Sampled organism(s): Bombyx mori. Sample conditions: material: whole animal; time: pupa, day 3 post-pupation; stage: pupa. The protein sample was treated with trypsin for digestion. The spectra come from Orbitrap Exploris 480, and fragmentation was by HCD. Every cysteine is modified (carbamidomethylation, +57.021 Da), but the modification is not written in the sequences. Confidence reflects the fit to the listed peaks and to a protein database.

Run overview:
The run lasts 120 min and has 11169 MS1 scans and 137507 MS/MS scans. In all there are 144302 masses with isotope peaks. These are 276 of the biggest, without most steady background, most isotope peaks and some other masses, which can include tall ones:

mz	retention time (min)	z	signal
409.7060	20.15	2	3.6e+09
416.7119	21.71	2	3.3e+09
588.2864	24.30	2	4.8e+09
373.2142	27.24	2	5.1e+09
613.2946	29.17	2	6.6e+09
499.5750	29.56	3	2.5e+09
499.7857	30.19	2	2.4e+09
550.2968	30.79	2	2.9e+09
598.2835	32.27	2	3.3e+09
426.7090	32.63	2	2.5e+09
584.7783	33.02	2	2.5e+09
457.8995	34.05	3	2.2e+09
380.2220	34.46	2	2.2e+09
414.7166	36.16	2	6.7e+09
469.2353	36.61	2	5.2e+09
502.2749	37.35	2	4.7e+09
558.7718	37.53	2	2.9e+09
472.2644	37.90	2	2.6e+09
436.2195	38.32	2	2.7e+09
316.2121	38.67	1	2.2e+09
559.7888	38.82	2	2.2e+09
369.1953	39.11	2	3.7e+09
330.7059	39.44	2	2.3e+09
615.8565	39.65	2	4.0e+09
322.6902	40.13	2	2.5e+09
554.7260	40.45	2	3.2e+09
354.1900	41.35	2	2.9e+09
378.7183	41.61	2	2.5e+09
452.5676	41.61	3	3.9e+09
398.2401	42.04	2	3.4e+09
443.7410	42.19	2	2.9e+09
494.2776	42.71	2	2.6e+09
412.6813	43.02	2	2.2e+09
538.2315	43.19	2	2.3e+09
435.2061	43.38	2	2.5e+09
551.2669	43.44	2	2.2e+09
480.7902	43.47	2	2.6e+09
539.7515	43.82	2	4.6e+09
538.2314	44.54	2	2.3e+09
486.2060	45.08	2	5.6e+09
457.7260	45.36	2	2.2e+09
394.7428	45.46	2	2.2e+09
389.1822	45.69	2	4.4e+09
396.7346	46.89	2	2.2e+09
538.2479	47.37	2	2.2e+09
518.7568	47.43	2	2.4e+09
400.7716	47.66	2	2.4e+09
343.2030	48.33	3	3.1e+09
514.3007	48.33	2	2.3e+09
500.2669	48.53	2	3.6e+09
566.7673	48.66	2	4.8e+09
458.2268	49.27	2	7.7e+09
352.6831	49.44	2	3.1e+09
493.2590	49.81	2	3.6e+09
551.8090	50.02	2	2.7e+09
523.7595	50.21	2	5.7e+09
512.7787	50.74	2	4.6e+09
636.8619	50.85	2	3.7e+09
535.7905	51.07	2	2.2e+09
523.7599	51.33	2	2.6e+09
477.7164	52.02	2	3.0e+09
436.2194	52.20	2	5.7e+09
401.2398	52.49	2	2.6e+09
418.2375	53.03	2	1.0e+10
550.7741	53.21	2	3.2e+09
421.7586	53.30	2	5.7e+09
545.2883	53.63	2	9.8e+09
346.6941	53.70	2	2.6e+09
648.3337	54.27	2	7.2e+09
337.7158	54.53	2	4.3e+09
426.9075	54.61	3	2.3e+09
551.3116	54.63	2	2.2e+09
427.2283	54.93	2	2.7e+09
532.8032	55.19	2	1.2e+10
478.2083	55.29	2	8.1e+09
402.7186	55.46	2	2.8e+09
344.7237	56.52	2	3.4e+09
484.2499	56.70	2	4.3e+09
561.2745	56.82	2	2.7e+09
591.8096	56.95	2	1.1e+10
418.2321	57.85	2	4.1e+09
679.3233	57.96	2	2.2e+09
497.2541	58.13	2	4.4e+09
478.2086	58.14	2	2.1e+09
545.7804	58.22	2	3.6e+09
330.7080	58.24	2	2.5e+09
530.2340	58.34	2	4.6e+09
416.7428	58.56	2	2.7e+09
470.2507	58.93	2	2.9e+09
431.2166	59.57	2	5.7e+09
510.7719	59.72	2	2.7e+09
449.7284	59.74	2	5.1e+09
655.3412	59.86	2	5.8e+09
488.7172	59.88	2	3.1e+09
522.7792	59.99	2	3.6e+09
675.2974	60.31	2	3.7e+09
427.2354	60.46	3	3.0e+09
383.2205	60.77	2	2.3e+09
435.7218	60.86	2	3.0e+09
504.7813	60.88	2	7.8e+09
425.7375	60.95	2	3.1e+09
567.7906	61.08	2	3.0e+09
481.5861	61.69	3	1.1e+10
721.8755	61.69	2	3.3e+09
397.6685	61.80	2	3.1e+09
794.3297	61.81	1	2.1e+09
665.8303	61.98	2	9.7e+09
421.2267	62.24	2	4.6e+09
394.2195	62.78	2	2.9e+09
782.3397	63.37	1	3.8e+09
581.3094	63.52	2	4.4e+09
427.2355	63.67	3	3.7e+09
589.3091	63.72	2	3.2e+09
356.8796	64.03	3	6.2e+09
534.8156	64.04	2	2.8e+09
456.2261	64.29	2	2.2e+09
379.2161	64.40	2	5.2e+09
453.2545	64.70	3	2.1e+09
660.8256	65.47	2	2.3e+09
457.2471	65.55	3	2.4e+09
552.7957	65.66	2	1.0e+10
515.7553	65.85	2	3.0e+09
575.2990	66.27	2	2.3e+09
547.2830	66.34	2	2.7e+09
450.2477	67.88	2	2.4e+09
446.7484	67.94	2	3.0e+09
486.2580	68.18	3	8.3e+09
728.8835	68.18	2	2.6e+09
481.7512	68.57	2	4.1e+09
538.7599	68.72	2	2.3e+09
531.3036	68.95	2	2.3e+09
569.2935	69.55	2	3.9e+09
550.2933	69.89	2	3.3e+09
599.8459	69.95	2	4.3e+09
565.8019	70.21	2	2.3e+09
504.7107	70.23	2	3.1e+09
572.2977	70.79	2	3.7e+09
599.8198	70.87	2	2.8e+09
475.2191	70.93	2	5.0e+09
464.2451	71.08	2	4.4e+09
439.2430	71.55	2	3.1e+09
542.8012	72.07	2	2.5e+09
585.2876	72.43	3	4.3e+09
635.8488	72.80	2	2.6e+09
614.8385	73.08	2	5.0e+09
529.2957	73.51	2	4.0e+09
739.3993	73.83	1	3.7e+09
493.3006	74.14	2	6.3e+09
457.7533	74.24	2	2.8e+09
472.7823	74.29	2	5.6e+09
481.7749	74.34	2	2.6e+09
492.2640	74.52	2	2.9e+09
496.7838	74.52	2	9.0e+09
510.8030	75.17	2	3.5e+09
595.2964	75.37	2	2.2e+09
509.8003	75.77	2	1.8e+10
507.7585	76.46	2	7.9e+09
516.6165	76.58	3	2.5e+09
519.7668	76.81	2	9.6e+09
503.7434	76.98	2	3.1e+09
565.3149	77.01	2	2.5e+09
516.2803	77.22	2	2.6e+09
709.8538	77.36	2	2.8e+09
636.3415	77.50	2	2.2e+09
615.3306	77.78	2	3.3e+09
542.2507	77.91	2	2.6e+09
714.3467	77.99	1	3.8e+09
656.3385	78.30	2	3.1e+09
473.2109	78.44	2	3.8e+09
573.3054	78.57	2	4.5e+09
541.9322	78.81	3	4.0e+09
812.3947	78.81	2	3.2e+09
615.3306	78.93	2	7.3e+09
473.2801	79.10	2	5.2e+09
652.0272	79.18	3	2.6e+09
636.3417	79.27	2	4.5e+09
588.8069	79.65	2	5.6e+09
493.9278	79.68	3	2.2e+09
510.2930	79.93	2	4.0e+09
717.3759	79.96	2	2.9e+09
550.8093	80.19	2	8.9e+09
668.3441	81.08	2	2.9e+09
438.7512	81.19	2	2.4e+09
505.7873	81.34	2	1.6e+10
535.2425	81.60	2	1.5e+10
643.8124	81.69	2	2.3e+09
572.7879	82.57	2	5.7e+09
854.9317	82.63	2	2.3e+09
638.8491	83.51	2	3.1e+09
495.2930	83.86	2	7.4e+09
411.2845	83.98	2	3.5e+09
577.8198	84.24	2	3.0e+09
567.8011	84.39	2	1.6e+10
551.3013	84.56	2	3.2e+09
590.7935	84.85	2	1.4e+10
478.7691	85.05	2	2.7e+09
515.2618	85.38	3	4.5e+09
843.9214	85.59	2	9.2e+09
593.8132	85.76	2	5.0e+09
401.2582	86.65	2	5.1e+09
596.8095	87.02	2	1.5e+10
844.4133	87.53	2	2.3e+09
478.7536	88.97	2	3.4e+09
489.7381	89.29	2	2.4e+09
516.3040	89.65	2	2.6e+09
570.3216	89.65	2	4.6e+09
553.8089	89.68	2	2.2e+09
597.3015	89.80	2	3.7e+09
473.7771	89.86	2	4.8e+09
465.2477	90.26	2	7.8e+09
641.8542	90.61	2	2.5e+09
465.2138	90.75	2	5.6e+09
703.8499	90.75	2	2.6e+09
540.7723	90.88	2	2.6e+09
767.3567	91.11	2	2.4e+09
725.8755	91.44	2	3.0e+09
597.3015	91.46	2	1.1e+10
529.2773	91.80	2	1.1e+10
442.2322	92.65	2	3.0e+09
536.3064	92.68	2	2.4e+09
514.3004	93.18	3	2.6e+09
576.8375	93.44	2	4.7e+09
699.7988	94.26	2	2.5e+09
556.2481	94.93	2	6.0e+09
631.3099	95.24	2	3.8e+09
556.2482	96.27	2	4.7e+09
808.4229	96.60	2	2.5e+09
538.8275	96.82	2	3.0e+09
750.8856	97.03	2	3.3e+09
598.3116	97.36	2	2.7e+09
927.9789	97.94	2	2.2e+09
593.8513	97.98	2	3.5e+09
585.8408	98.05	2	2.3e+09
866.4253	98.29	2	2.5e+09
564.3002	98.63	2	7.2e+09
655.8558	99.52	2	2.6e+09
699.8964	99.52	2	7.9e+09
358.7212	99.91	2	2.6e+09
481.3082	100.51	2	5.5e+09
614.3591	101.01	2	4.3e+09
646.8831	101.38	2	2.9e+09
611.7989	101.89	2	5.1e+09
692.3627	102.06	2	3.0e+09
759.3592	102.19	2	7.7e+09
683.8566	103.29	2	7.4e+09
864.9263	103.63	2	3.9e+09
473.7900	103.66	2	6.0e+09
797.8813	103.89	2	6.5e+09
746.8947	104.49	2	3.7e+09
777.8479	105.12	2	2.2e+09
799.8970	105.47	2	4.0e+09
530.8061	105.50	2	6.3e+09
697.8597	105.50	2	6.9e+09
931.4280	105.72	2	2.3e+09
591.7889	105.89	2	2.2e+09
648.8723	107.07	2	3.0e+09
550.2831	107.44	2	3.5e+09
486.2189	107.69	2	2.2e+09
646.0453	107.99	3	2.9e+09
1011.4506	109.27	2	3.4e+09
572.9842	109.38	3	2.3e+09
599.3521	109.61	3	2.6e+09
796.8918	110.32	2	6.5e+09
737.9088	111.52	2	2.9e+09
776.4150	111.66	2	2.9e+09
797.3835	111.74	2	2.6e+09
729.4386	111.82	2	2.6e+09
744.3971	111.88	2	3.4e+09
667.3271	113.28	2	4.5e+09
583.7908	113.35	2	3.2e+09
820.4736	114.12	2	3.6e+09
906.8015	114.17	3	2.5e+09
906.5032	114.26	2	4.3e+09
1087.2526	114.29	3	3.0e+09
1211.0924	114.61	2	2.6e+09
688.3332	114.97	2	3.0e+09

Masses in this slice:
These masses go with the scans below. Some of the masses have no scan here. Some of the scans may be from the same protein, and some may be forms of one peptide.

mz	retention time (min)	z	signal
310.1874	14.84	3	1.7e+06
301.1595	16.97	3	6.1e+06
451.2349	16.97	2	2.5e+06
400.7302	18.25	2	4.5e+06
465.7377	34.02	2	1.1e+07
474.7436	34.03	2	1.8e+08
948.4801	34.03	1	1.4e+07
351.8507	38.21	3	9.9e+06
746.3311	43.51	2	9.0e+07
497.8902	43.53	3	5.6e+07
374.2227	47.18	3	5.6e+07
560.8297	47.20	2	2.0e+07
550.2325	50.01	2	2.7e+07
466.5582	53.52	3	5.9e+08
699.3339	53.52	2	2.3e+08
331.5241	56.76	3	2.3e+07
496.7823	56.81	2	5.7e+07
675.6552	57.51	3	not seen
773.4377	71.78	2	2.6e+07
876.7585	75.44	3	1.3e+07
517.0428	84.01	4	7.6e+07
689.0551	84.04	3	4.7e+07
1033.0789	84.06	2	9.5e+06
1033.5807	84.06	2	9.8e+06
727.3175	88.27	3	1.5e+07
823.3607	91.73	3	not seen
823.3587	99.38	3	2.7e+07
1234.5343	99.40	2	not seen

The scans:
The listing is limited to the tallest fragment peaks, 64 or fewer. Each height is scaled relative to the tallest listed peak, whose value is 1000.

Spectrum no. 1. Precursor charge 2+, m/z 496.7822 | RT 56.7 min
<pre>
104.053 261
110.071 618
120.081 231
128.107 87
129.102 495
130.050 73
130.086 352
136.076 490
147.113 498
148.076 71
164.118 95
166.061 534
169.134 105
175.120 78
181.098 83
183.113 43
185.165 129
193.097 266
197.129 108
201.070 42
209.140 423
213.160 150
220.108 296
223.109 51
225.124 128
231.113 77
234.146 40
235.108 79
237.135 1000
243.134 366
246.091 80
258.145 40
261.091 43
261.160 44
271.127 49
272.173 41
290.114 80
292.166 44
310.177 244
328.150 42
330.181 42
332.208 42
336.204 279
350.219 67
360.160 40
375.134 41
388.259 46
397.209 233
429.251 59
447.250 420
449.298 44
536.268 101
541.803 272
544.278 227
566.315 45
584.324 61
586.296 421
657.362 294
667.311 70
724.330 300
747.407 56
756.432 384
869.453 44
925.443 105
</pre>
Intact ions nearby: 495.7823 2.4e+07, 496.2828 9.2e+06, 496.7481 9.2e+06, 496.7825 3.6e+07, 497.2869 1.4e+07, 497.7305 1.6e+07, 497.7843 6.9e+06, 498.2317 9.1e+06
Assigned peaks: {"147.113": "y1", "310.177": "y2", "397.209": "y3", "544.278": "y4", "657.362": "y5", "756.432": "y6", "447.250": "y7(2+)", "237.135": "b2", "336.204": "b3", "129.102": "y1-H2O", "130.086": "y1-NH3", "292.166": "y2-H2O", "209.140": "a2", "185.165": "int VI-CO", "213.160": "int VI", "235.108": "int FS", "261.160": "int IF", "350.219": "int HVI", "110.071": "imm H", "120.081": "imm F", "136.076": "imm Y"}
Proposed peptides:
- VHVIFSYK, probability 99%
Protein: Calreticulin (crt, Q7Z1E6)

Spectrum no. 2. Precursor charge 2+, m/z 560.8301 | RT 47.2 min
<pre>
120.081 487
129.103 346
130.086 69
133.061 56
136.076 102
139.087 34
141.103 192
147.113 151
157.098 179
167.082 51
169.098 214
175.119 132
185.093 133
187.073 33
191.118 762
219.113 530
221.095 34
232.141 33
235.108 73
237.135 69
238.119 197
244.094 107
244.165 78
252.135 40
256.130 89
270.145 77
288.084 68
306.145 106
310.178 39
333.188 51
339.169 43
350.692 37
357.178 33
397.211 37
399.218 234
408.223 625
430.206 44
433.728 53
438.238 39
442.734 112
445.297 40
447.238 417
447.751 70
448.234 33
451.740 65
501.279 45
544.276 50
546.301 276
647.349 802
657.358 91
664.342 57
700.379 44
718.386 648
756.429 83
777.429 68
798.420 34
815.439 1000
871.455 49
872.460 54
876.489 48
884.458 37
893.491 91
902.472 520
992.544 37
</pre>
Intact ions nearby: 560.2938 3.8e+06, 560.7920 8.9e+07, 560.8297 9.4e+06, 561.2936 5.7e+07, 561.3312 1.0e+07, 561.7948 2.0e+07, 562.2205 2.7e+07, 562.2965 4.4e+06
Against scan 1, the neutral mass is about 128.10 Da heavier. The peaks in common include scan 1's y1, y2, y3, y4, y5 and y6.
Assigned peaks: {"147.113": "y1", "310.178": "y2", "397.211": "y3", "544.276": "y4", "657.358": "y5", "756.429": "y6", "893.491": "y7", "992.544": "y8", "129.103": "y1-H2O", "130.086": "y1-NH3", "438.238": "y7-H2O(2+)", "120.081": "imm F", "136.076": "imm Y"}
Proposed peptides:
- KVHVIFSYK, probability 90%
Protein: Calreticulin (crt, Q7Z1E6)

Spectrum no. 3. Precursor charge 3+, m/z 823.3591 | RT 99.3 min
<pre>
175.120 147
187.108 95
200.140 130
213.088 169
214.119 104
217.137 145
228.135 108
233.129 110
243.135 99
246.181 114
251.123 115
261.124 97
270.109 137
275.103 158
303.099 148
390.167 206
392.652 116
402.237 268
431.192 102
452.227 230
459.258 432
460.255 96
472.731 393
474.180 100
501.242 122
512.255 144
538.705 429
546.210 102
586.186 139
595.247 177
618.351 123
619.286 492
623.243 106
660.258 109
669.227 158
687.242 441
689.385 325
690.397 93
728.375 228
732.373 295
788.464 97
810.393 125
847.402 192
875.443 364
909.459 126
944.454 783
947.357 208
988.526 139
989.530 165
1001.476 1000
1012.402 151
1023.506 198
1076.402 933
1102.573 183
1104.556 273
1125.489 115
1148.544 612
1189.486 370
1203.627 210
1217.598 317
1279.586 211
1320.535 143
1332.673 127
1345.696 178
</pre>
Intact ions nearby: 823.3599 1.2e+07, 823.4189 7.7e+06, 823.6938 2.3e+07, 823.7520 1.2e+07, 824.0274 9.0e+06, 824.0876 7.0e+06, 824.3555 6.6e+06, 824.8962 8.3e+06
Assigned peaks: {"402.237": "y4", "459.258": "y5", "619.286": "y6", "732.373": "y7", "847.402": "y8", "944.454": "y9", "472.731": "y9(2+)", "1001.476": "y10", "501.242": "y10(2+)", "1148.544": "y11", "1279.586": "y12", "687.242": "b6", "392.652": "b7(2+)", "947.357": "b8", "474.180": "b8(2+)", "1076.402": "b9", "538.705": "b9(2+)", "1189.486": "b10", "595.247": "b10(2+)", "1320.535": "b11", "623.243": "b6-CH4SO", "669.227": "b6-H2O", "1012.402": "b9-CH4SO", "1125.489": "b10-CH4SO", "213.088": "int PD", "233.129": "int PY-CO", "243.135": "int EI", "261.124": "int PY", "270.109": "int GPD", "390.167": "int PYE"}
Proposed peptides:
- DM[+15.9949]HGETPYEIMFGPDICGPGTK, probability 99%
Protein: Calreticulin (crt, Q7Z1E6)
Likely co-fragmented peptide: LNHSPFNVNIEVDSNVASDAVVK [z=3] - b2 228.135, y2 246.181, b4 452.227, y6 618.351, y7 689.385, b7 810.393, b8 909.459, y10 989.530, b9 1023.506, y11 1104.556, y12 1203.627, y13 1332.673

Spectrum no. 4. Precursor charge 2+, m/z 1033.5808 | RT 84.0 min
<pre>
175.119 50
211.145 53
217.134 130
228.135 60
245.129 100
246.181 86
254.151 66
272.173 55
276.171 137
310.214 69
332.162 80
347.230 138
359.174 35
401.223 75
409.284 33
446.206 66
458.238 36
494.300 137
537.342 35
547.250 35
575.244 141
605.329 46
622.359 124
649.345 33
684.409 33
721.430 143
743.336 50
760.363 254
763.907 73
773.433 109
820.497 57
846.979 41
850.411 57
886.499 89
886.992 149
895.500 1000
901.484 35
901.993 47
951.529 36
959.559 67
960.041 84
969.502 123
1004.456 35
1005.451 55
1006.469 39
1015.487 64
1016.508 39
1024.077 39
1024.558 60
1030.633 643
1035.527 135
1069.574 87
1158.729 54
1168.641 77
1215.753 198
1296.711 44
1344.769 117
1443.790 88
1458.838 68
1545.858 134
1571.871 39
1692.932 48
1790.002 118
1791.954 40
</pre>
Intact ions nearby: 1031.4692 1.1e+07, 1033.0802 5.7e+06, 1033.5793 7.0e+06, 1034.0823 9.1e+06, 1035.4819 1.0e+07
Assigned peaks: {"246.181": "y2", "347.230": "y3", "494.300": "y4", "622.359": "y5", "721.430": "y6", "820.497": "y7", "1030.633": "y9", "1158.729": "y10", "1215.753": "y11", "1344.769": "y12", "1458.838": "y13", "1545.858": "y14", "773.433": "y14(2+)", "1692.932": "y15", "846.979": "y15(2+)", "1790.002": "y16", "895.500": "y16(2+)", "959.559": "y17(2+)", "276.171": "b2", "850.411": "b7", "1035.527": "b9", "1443.790": "b13", "1571.871": "b14", "960.041": "b17(2+)", "605.329": "y5-NH3", "886.499": "y16-H2O(2+)", "886.992": "y16-NH3(2+)", "901.484": "b16-H2O(2+)", "901.993": "b16-NH3(2+)", "951.529": "b17-NH3(2+)", "1024.077": "parent-H2O(2+)", "1024.558": "parent-NH3(2+)", "211.145": "int PL", "217.134": "int PF-CO", "228.135": "int VQ", "245.129": "int PF", "310.214": "int PLV", "332.162": "int PFS", "409.284": "int PLVV", "446.206": "int PFSN", "537.342": "int PLVVQ", "684.409": "int PLVVQF"}
Proposed peptides:
- FKPFSNEGKPLVVQFTVK with an M+1 precursor, probability 99%
Protein: Calreticulin (crt, Q7Z1E6)

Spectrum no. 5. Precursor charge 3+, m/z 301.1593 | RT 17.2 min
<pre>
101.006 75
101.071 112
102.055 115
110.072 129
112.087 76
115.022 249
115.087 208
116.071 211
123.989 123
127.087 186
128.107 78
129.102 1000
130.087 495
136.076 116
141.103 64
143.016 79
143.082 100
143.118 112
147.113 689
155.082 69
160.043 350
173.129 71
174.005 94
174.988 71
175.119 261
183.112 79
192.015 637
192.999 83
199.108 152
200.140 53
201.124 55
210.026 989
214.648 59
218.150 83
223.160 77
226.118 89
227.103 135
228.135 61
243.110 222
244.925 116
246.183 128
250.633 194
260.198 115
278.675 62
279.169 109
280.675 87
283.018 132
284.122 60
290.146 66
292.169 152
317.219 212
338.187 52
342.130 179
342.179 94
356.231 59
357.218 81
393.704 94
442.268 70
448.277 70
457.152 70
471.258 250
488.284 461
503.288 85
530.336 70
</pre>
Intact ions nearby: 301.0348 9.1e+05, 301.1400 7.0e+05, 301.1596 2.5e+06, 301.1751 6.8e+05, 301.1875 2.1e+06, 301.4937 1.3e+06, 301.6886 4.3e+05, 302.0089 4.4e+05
Assigned peaks: {"147.113": "y1", "260.198": "y2", "317.219": "y3", "223.160": "y4(2+)", "280.675": "y5(2+)", "338.187": "y6(2+)", "227.103": "b2", "342.130": "b3", "129.102": "y1-H2O", "130.087": "y1-NH3", "214.648": "y4-NH3(2+)", "393.704": "y7-H2O(2+)", "284.122": "b5-H2O(2+)", "199.108": "a2", "102.055": "imm E"}
Proposed peptides:
- PEDDKGLK, probability 99%
Protein: Calreticulin (crt, Q7Z1E6)

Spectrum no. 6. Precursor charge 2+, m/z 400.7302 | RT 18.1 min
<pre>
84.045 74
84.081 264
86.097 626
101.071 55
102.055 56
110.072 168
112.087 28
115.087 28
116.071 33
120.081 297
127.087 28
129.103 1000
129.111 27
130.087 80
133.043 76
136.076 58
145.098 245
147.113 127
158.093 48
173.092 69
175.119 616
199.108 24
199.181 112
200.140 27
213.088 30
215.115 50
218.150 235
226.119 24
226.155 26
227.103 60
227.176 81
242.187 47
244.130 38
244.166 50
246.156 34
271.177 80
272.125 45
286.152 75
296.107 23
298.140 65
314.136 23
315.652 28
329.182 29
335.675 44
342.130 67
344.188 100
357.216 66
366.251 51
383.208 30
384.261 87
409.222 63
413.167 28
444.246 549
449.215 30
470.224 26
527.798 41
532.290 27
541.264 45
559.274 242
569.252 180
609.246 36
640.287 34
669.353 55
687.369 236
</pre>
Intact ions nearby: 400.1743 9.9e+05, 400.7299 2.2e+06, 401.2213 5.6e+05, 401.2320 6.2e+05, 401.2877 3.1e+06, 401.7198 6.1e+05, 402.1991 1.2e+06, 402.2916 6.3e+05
Assigned peaks: {"147.113": "y1", "218.150": "y2", "444.246": "y4", "559.274": "y5", "687.369": "y6", "344.188": "y6(2+)", "242.187": "b2", "357.216": "b3", "129.103": "y1-H2O", "130.087": "y1-NH3", "200.140": "y2-H2O", "329.182": "y3-H2O", "541.264": "y5-H2O", "669.353": "y6-H2O", "335.675": "y6-NH3(2+)", "298.140": "int PEA", "342.130": "int DPE", "413.167": "int DPEA", "470.224": "int KDPE", "84.045": "imm E-H2O", "84.081": "imm K-NH3", "86.097": "imm L/I", "102.055": "imm E"}
Proposed peptides:
- IKDPEAK, probability 98%
Protein: Calreticulin (crt, Q7Z1E6)

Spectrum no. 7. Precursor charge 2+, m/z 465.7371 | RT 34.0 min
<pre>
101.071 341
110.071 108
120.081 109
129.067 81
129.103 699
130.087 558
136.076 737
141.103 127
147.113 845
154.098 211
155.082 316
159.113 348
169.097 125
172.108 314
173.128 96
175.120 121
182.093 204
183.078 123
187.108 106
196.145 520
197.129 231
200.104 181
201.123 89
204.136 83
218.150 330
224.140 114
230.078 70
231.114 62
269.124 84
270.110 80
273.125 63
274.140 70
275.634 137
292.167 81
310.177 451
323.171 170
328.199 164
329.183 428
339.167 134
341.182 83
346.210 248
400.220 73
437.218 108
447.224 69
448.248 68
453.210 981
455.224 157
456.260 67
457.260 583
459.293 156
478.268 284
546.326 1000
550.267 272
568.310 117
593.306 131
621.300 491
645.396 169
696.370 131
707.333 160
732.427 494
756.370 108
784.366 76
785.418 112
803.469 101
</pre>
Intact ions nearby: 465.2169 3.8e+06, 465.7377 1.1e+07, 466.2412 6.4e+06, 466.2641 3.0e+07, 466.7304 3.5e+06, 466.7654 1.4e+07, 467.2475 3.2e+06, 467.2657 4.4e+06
Assigned peaks: {"147.113": "y1", "310.177": "y2", "478.268": "y4", "339.167": "b3", "453.210": "b4", "550.267": "b5", "621.300": "b6", "784.366": "b7", "129.103": "y1-H2O", "130.087": "y1-NH3", "292.167": "y2-H2O", "224.140": "b2-H2O", "101.071": "a1", "593.306": "a6", "756.370": "a7", "136.076": "imm Y"}
Proposed peptides:
- QID[-18.0106]NPAYK, probability 50%
Protein: Calreticulin (crt, Q7Z1E6), if the peptide is right

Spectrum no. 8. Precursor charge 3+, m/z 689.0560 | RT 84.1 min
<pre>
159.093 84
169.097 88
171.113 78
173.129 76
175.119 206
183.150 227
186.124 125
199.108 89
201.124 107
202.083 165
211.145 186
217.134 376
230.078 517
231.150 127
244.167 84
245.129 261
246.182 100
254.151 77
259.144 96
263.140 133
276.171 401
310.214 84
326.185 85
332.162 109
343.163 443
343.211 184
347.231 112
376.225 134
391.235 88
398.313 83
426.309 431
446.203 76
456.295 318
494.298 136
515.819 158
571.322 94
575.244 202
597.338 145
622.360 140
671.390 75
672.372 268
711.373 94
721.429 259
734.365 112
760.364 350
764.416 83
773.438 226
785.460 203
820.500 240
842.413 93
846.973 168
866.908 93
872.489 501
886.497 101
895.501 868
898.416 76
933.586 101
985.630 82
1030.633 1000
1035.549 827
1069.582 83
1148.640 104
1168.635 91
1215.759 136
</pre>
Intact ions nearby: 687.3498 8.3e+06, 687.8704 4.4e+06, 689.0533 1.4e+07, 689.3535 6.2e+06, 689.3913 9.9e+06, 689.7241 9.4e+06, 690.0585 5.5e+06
Assigned peaks: {"246.182": "y2", "347.231": "y3", "494.298": "y4", "622.360": "y5", "721.429": "y6", "820.500": "y7", "933.586": "y8", "1030.633": "y9", "515.819": "y9(2+)", "1215.759": "y11", "773.438": "y14(2+)", "846.973": "y15(2+)", "895.501": "y16(2+)", "597.338": "y16(3+)", "276.171": "b2", "886.497": "y16-H2O(2+)", "259.144": "b2-NH3", "310.214": "int PLV", "332.162": "int PFS", "446.203": "int PFSN"}
Proposed peptides:
- FKPFSNEGKPLVVQFTVK, probability 99%
Protein: Calreticulin (crt, Q7Z1E6)
Likely co-fragmented peptide: NDIYSLTDIPAR [z=2] - y1 175.119, b2 230.078, b3 343.163, y3 343.211, y4 456.295, y5 571.322, y6 672.372, y7 785.460, y8 872.489, y9 1035.549, y10 1148.640

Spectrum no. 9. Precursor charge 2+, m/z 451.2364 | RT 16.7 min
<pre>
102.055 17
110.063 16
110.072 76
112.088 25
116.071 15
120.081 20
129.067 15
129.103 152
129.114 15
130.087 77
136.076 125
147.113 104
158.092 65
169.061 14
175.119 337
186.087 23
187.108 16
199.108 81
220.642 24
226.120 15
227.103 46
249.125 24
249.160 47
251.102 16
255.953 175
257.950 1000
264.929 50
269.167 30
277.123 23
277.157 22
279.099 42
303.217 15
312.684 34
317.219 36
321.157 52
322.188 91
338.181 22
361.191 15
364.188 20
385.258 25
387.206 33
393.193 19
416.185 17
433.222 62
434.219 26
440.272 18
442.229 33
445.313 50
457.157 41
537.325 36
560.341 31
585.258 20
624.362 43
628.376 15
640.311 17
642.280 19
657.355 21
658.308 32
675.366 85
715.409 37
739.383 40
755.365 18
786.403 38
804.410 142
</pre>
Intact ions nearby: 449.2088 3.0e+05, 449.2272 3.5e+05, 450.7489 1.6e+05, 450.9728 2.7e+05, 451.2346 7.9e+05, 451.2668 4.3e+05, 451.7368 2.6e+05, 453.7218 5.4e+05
The same neutral mass as scan 5, in a different charge state and at about the same time. The peaks in common include scan 5's b2, y1 and y3.
Assigned peaks: {"147.113": "y1", "317.219": "y3", "445.313": "y4", "560.341": "y5", "675.366": "y6", "804.410": "y7", "227.103": "b2", "457.157": "b4", "585.258": "b5", "642.280": "b6", "755.365": "b7", "129.103": "y1-H2O", "130.087": "y1-NH3", "657.355": "y6-H2O", "786.403": "y7-H2O", "199.108": "a2", "442.229": "parent-H2O(2+)", "102.055": "imm E"}
Proposed peptides:
- PEDDKGLK, probability 99%
Protein: Calreticulin (crt, Q7Z1E6)

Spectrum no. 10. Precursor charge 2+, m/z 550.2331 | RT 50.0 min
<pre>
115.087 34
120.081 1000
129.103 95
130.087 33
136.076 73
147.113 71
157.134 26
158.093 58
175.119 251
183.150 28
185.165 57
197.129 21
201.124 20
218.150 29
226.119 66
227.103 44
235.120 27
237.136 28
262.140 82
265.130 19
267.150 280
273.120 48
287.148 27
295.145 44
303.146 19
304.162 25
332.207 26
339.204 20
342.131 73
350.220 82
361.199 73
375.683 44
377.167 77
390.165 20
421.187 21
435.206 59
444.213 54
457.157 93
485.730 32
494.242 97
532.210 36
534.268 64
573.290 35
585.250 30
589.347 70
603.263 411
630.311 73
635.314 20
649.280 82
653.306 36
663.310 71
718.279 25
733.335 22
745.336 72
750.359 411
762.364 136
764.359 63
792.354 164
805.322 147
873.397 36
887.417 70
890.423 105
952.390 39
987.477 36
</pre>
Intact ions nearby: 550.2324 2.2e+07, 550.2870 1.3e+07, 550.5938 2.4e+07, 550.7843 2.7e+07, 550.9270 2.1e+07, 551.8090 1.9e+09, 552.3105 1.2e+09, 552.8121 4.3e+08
Assigned peaks: {"147.113": "y1", "262.140": "y2", "377.167": "y3", "603.263": "y5", "805.322": "y7", "952.390": "y8", "295.145": "b2", "129.103": "y1-H2O", "130.087": "y1-NH3", "585.250": "y5-H2O", "267.150": "a2", "227.103": "int PE", "342.131": "int DPE", "457.157": "int DPED", "120.081": "imm F"}
Proposed peptides:
- FFSDPEDDK, probability 99%
Protein: Calreticulin (crt, Q7Z1E6)
Likely co-fragmented peptide: YRVDEELDGPEEAK [z=3] - y2 218.150, b4 534.268, y5 573.290, y6 630.311, b5 663.310, y7 745.336, b6 792.354

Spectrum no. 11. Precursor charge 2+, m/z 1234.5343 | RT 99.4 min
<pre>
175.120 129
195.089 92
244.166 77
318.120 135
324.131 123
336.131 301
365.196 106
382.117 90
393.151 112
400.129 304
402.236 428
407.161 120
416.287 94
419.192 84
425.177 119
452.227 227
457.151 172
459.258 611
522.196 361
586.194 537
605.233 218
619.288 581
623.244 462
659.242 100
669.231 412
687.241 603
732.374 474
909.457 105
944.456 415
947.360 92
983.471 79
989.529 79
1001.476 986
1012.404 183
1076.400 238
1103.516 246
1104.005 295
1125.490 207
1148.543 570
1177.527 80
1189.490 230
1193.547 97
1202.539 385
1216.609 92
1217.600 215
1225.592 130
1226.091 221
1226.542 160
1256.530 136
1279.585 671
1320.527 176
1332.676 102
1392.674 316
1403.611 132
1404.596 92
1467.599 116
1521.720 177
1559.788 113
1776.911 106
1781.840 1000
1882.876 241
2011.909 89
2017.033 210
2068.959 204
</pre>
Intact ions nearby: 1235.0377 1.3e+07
The same neutral mass as scan 3, in a different charge state and at about the same time. Recurring here: scan 3's y4, y5, y6, y7, y9, y10, y11 and y12.
Assigned peaks: {"402.236": "y4", "459.258": "y5", "619.288": "y6", "732.374": "y7", "944.456": "y9", "1001.476": "y10", "1148.543": "y11", "1279.585": "y12", "1392.674": "y13", "1521.720": "y14", "1781.840": "y16", "1882.876": "y17", "2011.909": "y18", "2068.959": "y19", "400.129": "b3", "457.151": "b4", "586.194": "b5", "687.241": "b6", "947.360": "b8", "1076.400": "b9", "1189.490": "b10", "1320.527": "b11", "1467.599": "b12", "983.471": "y10-H2O", "336.131": "b3-CH4SO", "382.117": "b3-H2O", "393.151": "b4-CH4SO", "522.196": "b5-CH4SO", "623.244": "b6-CH4SO", "669.231": "b6-H2O", "1012.404": "b9-CH4SO", "1125.490": "b10-CH4SO", "1256.530": "b11-CH4SO", "1202.539": "parent-CH4SO(2+)", "195.089": "int HG", "324.131": "int HGE", "425.177": "int HGET"}
Proposed peptides:
- DM[+15.9949]HGETPYEIMFGPDICGPGTK, probability 99%
Protein: Calreticulin (crt, Q7Z1E6)

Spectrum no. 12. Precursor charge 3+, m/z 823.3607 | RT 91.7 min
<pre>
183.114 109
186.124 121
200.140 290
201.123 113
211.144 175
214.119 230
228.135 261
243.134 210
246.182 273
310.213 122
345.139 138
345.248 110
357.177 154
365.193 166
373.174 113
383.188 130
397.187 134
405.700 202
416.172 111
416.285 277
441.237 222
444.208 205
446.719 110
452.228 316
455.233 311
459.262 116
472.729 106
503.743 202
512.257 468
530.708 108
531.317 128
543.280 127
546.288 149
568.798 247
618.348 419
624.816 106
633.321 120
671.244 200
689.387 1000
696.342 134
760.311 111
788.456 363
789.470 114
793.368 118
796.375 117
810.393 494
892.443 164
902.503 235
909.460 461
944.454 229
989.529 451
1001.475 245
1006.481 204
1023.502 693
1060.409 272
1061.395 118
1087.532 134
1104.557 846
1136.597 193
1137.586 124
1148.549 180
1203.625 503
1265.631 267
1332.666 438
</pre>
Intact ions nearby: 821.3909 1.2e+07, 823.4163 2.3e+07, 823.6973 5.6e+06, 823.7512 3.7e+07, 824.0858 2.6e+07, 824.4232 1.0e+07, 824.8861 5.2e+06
The same precursor as scan 3, but 8 min earlier. A modification may sit on another residue here, which would move the fragments between the two sites. The peaks in common include scan 3's y5, y9, y9(2+), y10 and y11.
Assigned peaks: {"459.262": "y5", "944.454": "y9", "472.729": "y9(2+)", "1001.475": "y10", "1148.549": "y11", "671.244": "b6", "1060.409": "b9", "530.708": "b9(2+)"}
Proposed peptides:
- DMHGETPYEIM[+15.9949]FGPDICGPGTK, probability 90%
Protein: Calreticulin (crt, Q7Z1E6)
Likely co-fragmented peptide: LNHSPFNVNIEVDSNVASDAVVK [z=3] - b2 228.135, y2 246.182, y3 345.248, b3 365.193, b4 452.228, y5 531.317, y6 618.348, y7 689.387, y8 788.456, b7 810.393, y9 902.503, b8 909.460, y10 989.529, b9 1023.502, y11 1104.557, b10 1136.597, y12 1203.625, b11 1265.631, y13 1332.666

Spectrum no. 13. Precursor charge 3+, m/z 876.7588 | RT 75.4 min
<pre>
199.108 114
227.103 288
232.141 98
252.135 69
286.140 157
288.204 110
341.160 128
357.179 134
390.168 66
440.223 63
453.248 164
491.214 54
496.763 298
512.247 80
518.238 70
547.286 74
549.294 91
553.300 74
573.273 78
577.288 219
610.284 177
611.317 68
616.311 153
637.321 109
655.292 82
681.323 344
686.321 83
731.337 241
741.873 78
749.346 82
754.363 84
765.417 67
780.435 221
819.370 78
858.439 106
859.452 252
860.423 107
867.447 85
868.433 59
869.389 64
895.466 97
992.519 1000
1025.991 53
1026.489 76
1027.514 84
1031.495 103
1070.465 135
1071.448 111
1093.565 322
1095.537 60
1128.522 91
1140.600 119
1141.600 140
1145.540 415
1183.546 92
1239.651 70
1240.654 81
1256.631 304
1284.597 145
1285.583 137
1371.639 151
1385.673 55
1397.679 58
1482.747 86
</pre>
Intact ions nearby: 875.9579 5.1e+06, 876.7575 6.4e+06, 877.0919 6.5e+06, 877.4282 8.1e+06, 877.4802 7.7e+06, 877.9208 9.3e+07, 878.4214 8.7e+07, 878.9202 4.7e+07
Assigned peaks: {"780.435": "y6", "895.466": "y7", "992.519": "y8", "496.763": "y8(2+)", "1093.565": "y9", "547.286": "y9(2+)", "1256.631": "y10", "1385.673": "y11", "741.873": "y12(2+)", "1025.991": "y17(2+)", "341.160": "b3", "577.288": "b5", "1031.495": "b9", "1145.540": "b10", "573.273": "b10(2+)", "1371.639": "b12", "686.321": "b12(2+)", "1128.522": "b10-NH3", "549.294": "a5", "199.108": "int TP", "227.103": "int PE", "390.168": "int PEY", "491.214": "int PEYT", "1026.489": "y17(2+) iso1"}
Proposed peptides:
- GPWVHPEIDNPEYTPDSNLYKR with an M+1 precursor, probability 99%
Protein: Calreticulin (crt, Q7Z1E6)

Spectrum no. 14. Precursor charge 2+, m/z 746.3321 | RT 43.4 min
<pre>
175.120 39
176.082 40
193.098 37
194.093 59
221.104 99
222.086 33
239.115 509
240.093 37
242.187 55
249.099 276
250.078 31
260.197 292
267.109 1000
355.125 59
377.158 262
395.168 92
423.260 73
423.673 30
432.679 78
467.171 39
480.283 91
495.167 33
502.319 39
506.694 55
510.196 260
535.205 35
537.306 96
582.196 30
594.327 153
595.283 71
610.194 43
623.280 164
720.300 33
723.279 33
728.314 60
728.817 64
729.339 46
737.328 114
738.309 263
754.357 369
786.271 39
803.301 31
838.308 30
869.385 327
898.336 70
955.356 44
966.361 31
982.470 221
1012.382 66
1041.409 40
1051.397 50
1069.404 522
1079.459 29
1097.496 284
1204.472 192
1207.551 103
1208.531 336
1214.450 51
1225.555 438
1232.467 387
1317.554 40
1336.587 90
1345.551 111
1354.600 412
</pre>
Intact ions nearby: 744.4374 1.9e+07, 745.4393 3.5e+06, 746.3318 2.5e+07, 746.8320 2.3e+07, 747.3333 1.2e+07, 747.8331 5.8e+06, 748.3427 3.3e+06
Assigned peaks: {"260.197": "y2", "423.260": "y3", "480.283": "y4", "537.306": "y5", "594.327": "y6", "754.357": "y7", "869.385": "y8", "982.470": "y9", "1097.496": "y10", "1225.555": "y11", "1354.600": "y12", "267.109": "b2", "395.168": "b3", "510.196": "b4", "623.280": "b5", "738.309": "b6", "898.336": "b7", "955.356": "b8", "1012.382": "b9", "506.694": "b9(2+)", "1069.404": "b10", "535.205": "b10(2+)", "1232.467": "b11", "1345.551": "b12", "242.187": "y2-H2O", "1207.551": "y11-H2O", "1208.531": "y11-NH3", "1336.587": "y12-H2O", "249.099": "b2-H2O", "377.158": "b3-H2O", "720.300": "b6-H2O", "1051.397": "b10-H2O", "1214.450": "b11-H2O", "239.115": "a2", "595.283": "a5", "1041.409": "a10", "1204.472": "a11", "1317.554": "a12", "737.328": "parent-H2O(2+)"}
Proposed peptides:
- HEQDIDCGGGYLK, probability 99%
Protein: Calreticulin (crt, Q7Z1E6)

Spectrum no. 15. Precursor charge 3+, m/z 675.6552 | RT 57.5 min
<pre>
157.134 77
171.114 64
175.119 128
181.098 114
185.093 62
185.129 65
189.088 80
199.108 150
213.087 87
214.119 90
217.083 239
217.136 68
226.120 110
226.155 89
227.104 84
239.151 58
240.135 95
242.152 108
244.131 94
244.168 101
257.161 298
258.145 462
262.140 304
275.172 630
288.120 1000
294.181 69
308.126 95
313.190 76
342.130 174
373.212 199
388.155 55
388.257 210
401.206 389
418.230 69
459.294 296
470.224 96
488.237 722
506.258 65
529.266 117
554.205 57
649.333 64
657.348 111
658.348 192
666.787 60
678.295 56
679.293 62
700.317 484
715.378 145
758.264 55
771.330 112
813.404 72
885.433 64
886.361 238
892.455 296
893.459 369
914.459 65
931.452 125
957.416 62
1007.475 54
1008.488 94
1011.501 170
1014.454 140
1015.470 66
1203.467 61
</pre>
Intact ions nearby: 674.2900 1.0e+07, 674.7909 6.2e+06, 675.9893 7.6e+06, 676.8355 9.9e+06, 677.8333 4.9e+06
Assigned peaks: {"262.140": "y2", "488.237": "y4", "700.317": "y6", "813.404": "y7", "914.459": "y8", "1011.501": "y9", "506.258": "y9(2+)", "226.155": "b2", "470.224": "b4", "771.330": "b6", "886.361": "b7", "1014.454": "b8", "244.131": "y2-H2O", "227.104": "b4-NH3(2+)", "342.130": "int PED", "758.264": "int PEDWDD"}
Proposed peptides:
- KPEDWDDKPTIPDPEDK, probability 99%
Protein: Calreticulin (crt, Q7Z1E6)

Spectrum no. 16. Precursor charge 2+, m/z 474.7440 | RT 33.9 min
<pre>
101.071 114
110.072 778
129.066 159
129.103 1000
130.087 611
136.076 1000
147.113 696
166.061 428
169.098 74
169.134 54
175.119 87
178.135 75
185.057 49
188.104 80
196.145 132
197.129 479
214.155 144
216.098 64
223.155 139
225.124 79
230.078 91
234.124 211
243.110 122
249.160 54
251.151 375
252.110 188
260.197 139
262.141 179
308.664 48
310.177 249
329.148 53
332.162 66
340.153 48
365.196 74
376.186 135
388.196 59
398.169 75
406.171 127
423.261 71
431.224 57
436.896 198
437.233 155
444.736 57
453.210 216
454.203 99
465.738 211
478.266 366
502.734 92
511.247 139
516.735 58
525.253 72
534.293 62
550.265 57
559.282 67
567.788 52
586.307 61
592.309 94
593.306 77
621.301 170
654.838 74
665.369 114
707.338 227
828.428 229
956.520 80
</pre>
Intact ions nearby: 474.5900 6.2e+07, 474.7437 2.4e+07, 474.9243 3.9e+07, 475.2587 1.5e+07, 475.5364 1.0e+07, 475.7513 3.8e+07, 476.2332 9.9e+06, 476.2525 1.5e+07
Assigned peaks: {"147.113": "y1", "310.177": "y2", "478.266": "y4", "592.309": "y5", "707.338": "y6", "129.103": "y1-H2O", "130.087": "y1-NH3", "225.124": "b2-NH3", "340.153": "b3-NH3", "453.210": "b4-H2O", "550.265": "b5-H2O", "621.301": "b6-H2O", "101.071": "a1", "214.155": "a2", "465.738": "parent-H2O(2+)", "332.162": "int PAY", "398.169": "int DNPA", "136.076": "imm Y"}
Proposed peptides:
- QIDNPAYK, probability 99%
Protein: Calreticulin (crt, Q7Z1E6)

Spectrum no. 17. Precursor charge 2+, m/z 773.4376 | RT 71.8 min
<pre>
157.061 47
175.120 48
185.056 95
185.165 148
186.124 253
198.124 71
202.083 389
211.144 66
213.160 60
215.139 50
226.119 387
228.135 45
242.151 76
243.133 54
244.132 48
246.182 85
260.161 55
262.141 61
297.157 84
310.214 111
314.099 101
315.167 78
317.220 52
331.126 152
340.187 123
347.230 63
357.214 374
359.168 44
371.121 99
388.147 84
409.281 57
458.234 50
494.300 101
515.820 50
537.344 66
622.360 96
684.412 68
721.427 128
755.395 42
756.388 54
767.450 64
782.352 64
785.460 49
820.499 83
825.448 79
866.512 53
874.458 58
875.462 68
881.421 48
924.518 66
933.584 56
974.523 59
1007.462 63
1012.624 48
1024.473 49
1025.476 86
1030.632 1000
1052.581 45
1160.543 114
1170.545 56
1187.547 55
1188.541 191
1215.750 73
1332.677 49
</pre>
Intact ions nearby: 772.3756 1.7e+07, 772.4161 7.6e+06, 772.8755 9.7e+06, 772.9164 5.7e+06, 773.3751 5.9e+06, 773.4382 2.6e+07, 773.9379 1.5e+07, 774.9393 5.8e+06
Compared with scan 8, the neutral mass is about 519.29 Da lighter. Recurring here: that scan's y4, y5, y6, y7, y8, y9, y9(2+) and y11.
Assigned peaks: {"246.182": "y2", "347.230": "y3", "494.300": "y4", "622.360": "y5", "721.427": "y6", "820.499": "y7", "933.584": "y8", "1030.632": "y9", "515.820": "y9(2+)", "1215.750": "y11", "202.083": "b2", "331.126": "b3", "388.147": "b4", "825.448": "b8", "924.518": "b9", "1052.581": "b10", "1012.624": "y9-H2O", "185.056": "b2-NH3", "314.099": "b3-NH3", "371.121": "b4-NH3", "185.165": "int LV-CO", "186.124": "int GK", "211.144": "int PL", "213.160": "int LV", "228.135": "int VQ", "297.157": "int EGK-H2O", "310.214": "int PLV", "315.167": "int EGK", "409.281": "int PLVV", "537.344": "int PLVVQ", "684.412": "int PLVVQF"}
Proposed peptides:
- SNEGKPLVVQFTVK, probability 99%
Protein: Calreticulin (crt, Q7Z1E6)

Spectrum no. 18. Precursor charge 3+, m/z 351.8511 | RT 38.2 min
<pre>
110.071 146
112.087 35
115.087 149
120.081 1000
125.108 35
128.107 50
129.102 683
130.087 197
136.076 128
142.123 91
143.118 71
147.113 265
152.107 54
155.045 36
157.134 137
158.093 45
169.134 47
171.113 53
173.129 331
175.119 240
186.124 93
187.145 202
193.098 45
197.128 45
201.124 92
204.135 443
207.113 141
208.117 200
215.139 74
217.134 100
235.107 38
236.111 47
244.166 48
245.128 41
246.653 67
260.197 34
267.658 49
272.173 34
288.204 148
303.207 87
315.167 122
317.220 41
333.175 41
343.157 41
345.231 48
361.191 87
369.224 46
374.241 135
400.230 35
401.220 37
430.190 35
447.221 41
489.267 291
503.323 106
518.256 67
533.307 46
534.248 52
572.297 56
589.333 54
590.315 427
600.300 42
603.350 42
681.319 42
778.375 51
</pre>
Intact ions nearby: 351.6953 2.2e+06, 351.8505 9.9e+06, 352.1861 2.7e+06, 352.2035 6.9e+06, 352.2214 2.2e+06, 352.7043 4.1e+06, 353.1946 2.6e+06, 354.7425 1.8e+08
Assigned peaks: {"147.113": "y1", "204.135": "y2", "333.175": "y3", "447.221": "y4", "534.248": "y5", "681.319": "y6", "778.375": "y7", "361.191": "b6(2+)", "129.102": "y1-H2O", "130.087": "y1-NH3", "186.124": "y2-H2O", "315.167": "y3-H2O", "430.190": "y4-NH3", "345.231": "a3", "120.081": "imm F"}
Proposed peptides:
- FKPFSNEGK, probability 99%
Protein: Calreticulin (crt, Q7Z1E6)

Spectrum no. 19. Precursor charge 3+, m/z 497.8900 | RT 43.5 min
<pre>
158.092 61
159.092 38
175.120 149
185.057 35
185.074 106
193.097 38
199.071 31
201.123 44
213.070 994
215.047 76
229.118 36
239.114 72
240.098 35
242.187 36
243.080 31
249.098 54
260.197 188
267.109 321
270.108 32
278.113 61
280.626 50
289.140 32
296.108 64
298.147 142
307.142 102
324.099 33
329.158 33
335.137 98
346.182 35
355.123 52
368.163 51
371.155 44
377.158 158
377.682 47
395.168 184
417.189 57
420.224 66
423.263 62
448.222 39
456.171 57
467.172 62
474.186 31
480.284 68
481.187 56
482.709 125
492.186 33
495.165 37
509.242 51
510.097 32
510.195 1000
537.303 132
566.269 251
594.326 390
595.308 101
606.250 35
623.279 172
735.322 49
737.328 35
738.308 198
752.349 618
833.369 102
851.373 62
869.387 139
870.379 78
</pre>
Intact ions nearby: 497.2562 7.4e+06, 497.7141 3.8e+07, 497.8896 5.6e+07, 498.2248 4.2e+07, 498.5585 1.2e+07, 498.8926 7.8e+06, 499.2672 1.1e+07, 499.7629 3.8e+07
The same neutral mass as scan 14, in a different charge state and at about the same time. Recurring here: scan 14's b5, b6, y2, y3, y4, y5, y6 and y8.
Assigned peaks: {"260.197": "y2", "423.263": "y3", "480.284": "y4", "537.303": "y5", "594.326": "y6", "377.682": "y7(2+)", "869.387": "y8", "267.109": "b2", "395.168": "b3", "510.195": "b4", "623.279": "b5", "738.308": "b6", "242.187": "y2-H2O", "737.328": "y7-NH3", "851.373": "y8-H2O", "249.098": "b2-H2O", "377.158": "b3-H2O", "492.186": "b4-H2O", "606.250": "b5-NH3", "239.114": "a2", "201.123": "int DI-CO", "229.118": "int DI", "278.113": "int GGY", "335.137": "int GGGY"}
Proposed peptides:
- HEQDIDCGGGYLK, probability 99%
Protein: Calreticulin (crt, Q7Z1E6)

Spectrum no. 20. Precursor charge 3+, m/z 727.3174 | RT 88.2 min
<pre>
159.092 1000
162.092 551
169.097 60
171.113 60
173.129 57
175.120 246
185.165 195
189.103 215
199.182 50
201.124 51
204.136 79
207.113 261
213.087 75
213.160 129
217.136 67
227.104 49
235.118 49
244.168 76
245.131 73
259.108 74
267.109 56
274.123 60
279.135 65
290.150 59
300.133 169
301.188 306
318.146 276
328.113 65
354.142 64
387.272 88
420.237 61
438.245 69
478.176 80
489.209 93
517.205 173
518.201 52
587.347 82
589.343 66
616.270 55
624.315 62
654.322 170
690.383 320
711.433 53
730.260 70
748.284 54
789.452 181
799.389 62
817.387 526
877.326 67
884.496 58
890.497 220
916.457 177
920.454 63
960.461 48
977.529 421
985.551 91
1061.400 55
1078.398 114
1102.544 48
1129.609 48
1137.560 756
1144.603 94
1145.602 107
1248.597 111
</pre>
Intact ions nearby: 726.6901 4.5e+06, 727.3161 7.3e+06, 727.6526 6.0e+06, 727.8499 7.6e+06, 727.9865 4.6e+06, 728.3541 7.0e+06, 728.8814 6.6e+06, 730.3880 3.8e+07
Assigned peaks: {"204.136": "y2", "301.188": "y3", "438.245": "y4", "654.322": "y6", "817.387": "y7", "916.457": "y8", "1102.544": "y9", "245.131": "b2", "748.284": "b6", "877.326": "b7", "1078.398": "b9", "420.237": "y4-H2O", "799.389": "y7-H2O", "1061.400": "b9-NH3", "217.136": "a2", "328.113": "int PDD", "354.142": "int SEH", "517.205": "int WESN", "159.092": "imm W"}
Proposed peptides:
- FPDDSWESNWVYSEHPGK, probability 99%
Protein: Calreticulin (crt, Q7Z1E6)

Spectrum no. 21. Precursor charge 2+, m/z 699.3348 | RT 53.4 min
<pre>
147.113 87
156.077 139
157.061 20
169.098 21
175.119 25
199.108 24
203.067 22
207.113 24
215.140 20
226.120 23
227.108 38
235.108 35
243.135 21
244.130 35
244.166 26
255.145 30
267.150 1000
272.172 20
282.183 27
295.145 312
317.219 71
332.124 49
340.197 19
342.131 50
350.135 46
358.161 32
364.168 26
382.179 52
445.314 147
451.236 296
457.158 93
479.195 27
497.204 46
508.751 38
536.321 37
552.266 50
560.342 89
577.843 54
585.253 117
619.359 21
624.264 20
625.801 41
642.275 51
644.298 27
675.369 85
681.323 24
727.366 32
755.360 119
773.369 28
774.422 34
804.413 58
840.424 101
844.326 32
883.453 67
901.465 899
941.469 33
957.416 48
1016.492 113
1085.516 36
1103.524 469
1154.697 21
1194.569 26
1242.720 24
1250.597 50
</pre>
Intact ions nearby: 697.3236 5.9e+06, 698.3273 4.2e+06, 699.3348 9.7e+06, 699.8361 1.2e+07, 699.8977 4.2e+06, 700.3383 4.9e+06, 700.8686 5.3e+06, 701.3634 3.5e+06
Compared with scan 10, this peptide measures about 298.20 Da heavier. Shared peaks include that scan's b2 and y1. Shifted by that mass: that scan's y2 to 560.342 (y5 here), y3 to 675.369 (y6 here), y5 to 901.465 (y8 here), y7 to 1103.524 (y10 here), y8 to 1250.597 (y11 here).
Assigned peaks: {"147.113": "y1", "317.219": "y3", "445.314": "y4", "560.342": "y5", "675.369": "y6", "804.413": "y7", "901.465": "y8", "451.236": "y8(2+)", "1016.492": "y9", "508.751": "y9(2+)", "1103.524": "y10", "552.266": "y10(2+)", "1250.597": "y11", "625.801": "y11(2+)", "295.145": "b2", "382.179": "b3", "497.204": "b4", "883.453": "y8-H2O", "1085.516": "y10-H2O", "364.168": "b3-H2O", "479.195": "b4-H2O", "267.150": "a2", "203.067": "int SD", "207.113": "int FS-CO", "235.108": "int FS", "244.130": "int DK", "332.124": "int FSD-H2O", "342.131": "int DPE", "350.135": "int FSD", "457.158": "int DPED", "585.253": "int PEDDK", "642.275": "int PEDDKG"}
Proposed peptides:
- FFSDPEDDKGLK, probability 99%
Protein: Calreticulin (crt, Q7Z1E6)

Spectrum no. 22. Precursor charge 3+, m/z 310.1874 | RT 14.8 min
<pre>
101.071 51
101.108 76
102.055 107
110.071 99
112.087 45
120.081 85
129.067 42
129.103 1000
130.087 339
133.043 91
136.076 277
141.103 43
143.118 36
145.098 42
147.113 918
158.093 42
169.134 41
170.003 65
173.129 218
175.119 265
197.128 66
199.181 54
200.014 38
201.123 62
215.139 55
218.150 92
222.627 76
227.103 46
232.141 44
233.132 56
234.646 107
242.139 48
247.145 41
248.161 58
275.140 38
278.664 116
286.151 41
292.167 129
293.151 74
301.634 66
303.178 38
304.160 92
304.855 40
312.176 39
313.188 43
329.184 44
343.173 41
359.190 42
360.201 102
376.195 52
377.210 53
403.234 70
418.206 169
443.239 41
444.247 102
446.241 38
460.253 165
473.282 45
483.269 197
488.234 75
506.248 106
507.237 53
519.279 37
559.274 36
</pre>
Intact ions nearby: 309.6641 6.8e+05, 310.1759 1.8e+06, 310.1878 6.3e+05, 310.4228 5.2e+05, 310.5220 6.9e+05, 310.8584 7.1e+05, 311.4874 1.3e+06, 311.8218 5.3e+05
Relative to scan 6, the neutral mass is about 128.09 Da heavier. Shared peaks include that scan's y1, y2, y4 and y5.
Assigned peaks: {"147.113": "y1", "218.150": "y2", "444.247": "y4", "222.627": "y4(2+)", "559.274": "y5", "129.103": "y1-H2O", "130.087": "y1-NH3", "201.123": "y2-NH3", "329.184": "y3-H2O", "234.646": "b4-NH3(2+)", "101.108": "a1", "102.055": "imm E"}
Proposed peptides:
- KIKDPEAK, probability 98%
Protein: Calreticulin (crt, Q7Z1E6)

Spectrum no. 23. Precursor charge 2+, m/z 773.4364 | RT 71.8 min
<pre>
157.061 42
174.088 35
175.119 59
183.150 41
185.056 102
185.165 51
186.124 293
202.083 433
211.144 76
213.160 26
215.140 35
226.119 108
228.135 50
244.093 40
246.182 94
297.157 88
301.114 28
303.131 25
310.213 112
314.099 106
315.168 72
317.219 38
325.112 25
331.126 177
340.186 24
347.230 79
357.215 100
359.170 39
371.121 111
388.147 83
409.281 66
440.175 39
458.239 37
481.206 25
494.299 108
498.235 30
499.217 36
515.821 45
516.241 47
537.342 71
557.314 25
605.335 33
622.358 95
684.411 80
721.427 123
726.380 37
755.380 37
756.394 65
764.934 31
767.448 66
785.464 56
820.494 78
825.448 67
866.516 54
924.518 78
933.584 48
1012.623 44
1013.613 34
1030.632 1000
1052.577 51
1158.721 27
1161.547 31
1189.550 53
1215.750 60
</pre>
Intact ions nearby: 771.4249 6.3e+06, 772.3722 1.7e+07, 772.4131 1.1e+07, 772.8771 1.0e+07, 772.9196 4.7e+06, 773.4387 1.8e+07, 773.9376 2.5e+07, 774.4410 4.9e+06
Same precursor as scan 17 and at about the same time. The peaks in common include scan 17's y4, y5, y6, y7, y8, y9, y9(2+) and y11.
Assigned peaks: {"246.182": "y2", "347.230": "y3", "494.299": "y4", "622.358": "y5", "721.427": "y6", "820.494": "y7", "933.584": "y8", "1030.632": "y9", "515.821": "y9(2+)", "1158.721": "y10", "1215.750": "y11", "202.083": "b2", "331.126": "b3", "388.147": "b4", "516.241": "b5", "726.380": "b7", "825.448": "b8", "924.518": "b9", "1052.577": "b10", "605.335": "y5-NH3", "1012.623": "y9-H2O", "1013.613": "y9-NH3", "185.056": "b2-NH3", "314.099": "b3-NH3", "371.121": "b4-NH3", "498.235": "b5-H2O", "499.217": "b5-NH3", "174.088": "a2", "303.131": "a3", "183.150": "int PL-CO", "185.165": "int LV-CO", "186.124": "int GK", "211.144": "int PL", "213.160": "int LV", "228.135": "int VQ", "244.093": "int NE", "297.157": "int EGK-H2O", "301.114": "int NEG", "310.213": "int PLV", "315.168": "int EGK", "409.281": "int PLVV", "537.342": "int PLVVQ", "684.411": "int PLVVQF"}
Proposed peptides:
- SNEGKPLVVQFTVK, probability 99%
Protein: Calreticulin (crt, Q7Z1E6)

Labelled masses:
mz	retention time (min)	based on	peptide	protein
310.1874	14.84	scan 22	KIKDPEAK	crt
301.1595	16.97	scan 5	PEDDKGLK	crt
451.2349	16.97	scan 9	PEDDKGLK	crt
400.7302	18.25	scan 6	IKDPEAK	crt
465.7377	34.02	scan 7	QID[-18.0106]NPAYK (uncertain)	crt, if the peptide is right
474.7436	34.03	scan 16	QIDNPAYK	crt
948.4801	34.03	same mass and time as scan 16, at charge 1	QIDNPAYK	crt
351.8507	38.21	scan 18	FKPFSNEGK	crt
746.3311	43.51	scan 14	HEQDIDCGGGYLK	crt
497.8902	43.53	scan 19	HEQDIDCGGGYLK	crt
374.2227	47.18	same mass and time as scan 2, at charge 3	KVHVIFSYK	crt
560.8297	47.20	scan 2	KVHVIFSYK	crt
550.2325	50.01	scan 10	FFSDPEDDK	crt
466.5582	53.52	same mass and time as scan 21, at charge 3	FFSDPEDDKGLK	crt
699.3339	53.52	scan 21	FFSDPEDDKGLK	crt
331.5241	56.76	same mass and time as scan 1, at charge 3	VHVIFSYK	crt
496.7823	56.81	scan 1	VHVIFSYK	crt
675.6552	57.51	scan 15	KPEDWDDKPTIPDPEDK	crt
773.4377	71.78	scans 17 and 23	SNEGKPLVVQFTVK	crt
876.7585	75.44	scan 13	GPWVHPEIDNPEYTPDSNLYKR with an M+1 precursor	crt
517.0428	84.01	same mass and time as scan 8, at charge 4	FKPFSNEGKPLVVQFTVK	crt
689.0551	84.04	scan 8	FKPFSNEGKPLVVQFTVK	crt
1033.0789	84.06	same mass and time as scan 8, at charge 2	FKPFSNEGKPLVVQFTVK	crt
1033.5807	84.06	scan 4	FKPFSNEGKPLVVQFTVK with an M+1 precursor	crt
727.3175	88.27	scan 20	FPDDSWESNWVYSEHPGK	crt
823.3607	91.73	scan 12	DMHGETPYEIM[+15.9949]FGPDICGPGTK	crt
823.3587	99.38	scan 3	DM[+15.9949]HGETPYEIMFGPDICGPGTK	crt
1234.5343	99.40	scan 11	DM[+15.9949]HGETPYEIMFGPDICGPGTK	crt

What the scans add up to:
- Scans 1, 2, 3, 4, 5, 6, 8, 9, 10, 11, 12, 13, 14, 15, 16, 17, 18, 19, 20, 21, 22 and 23: 16 peptides of Calreticulin (crt, Q7Z1E6). These scans cover residues 27-44, 56-67, 81-111, 121-151, 207-231 and 279-308 of its 398 residues. Scan 7 may belong here too.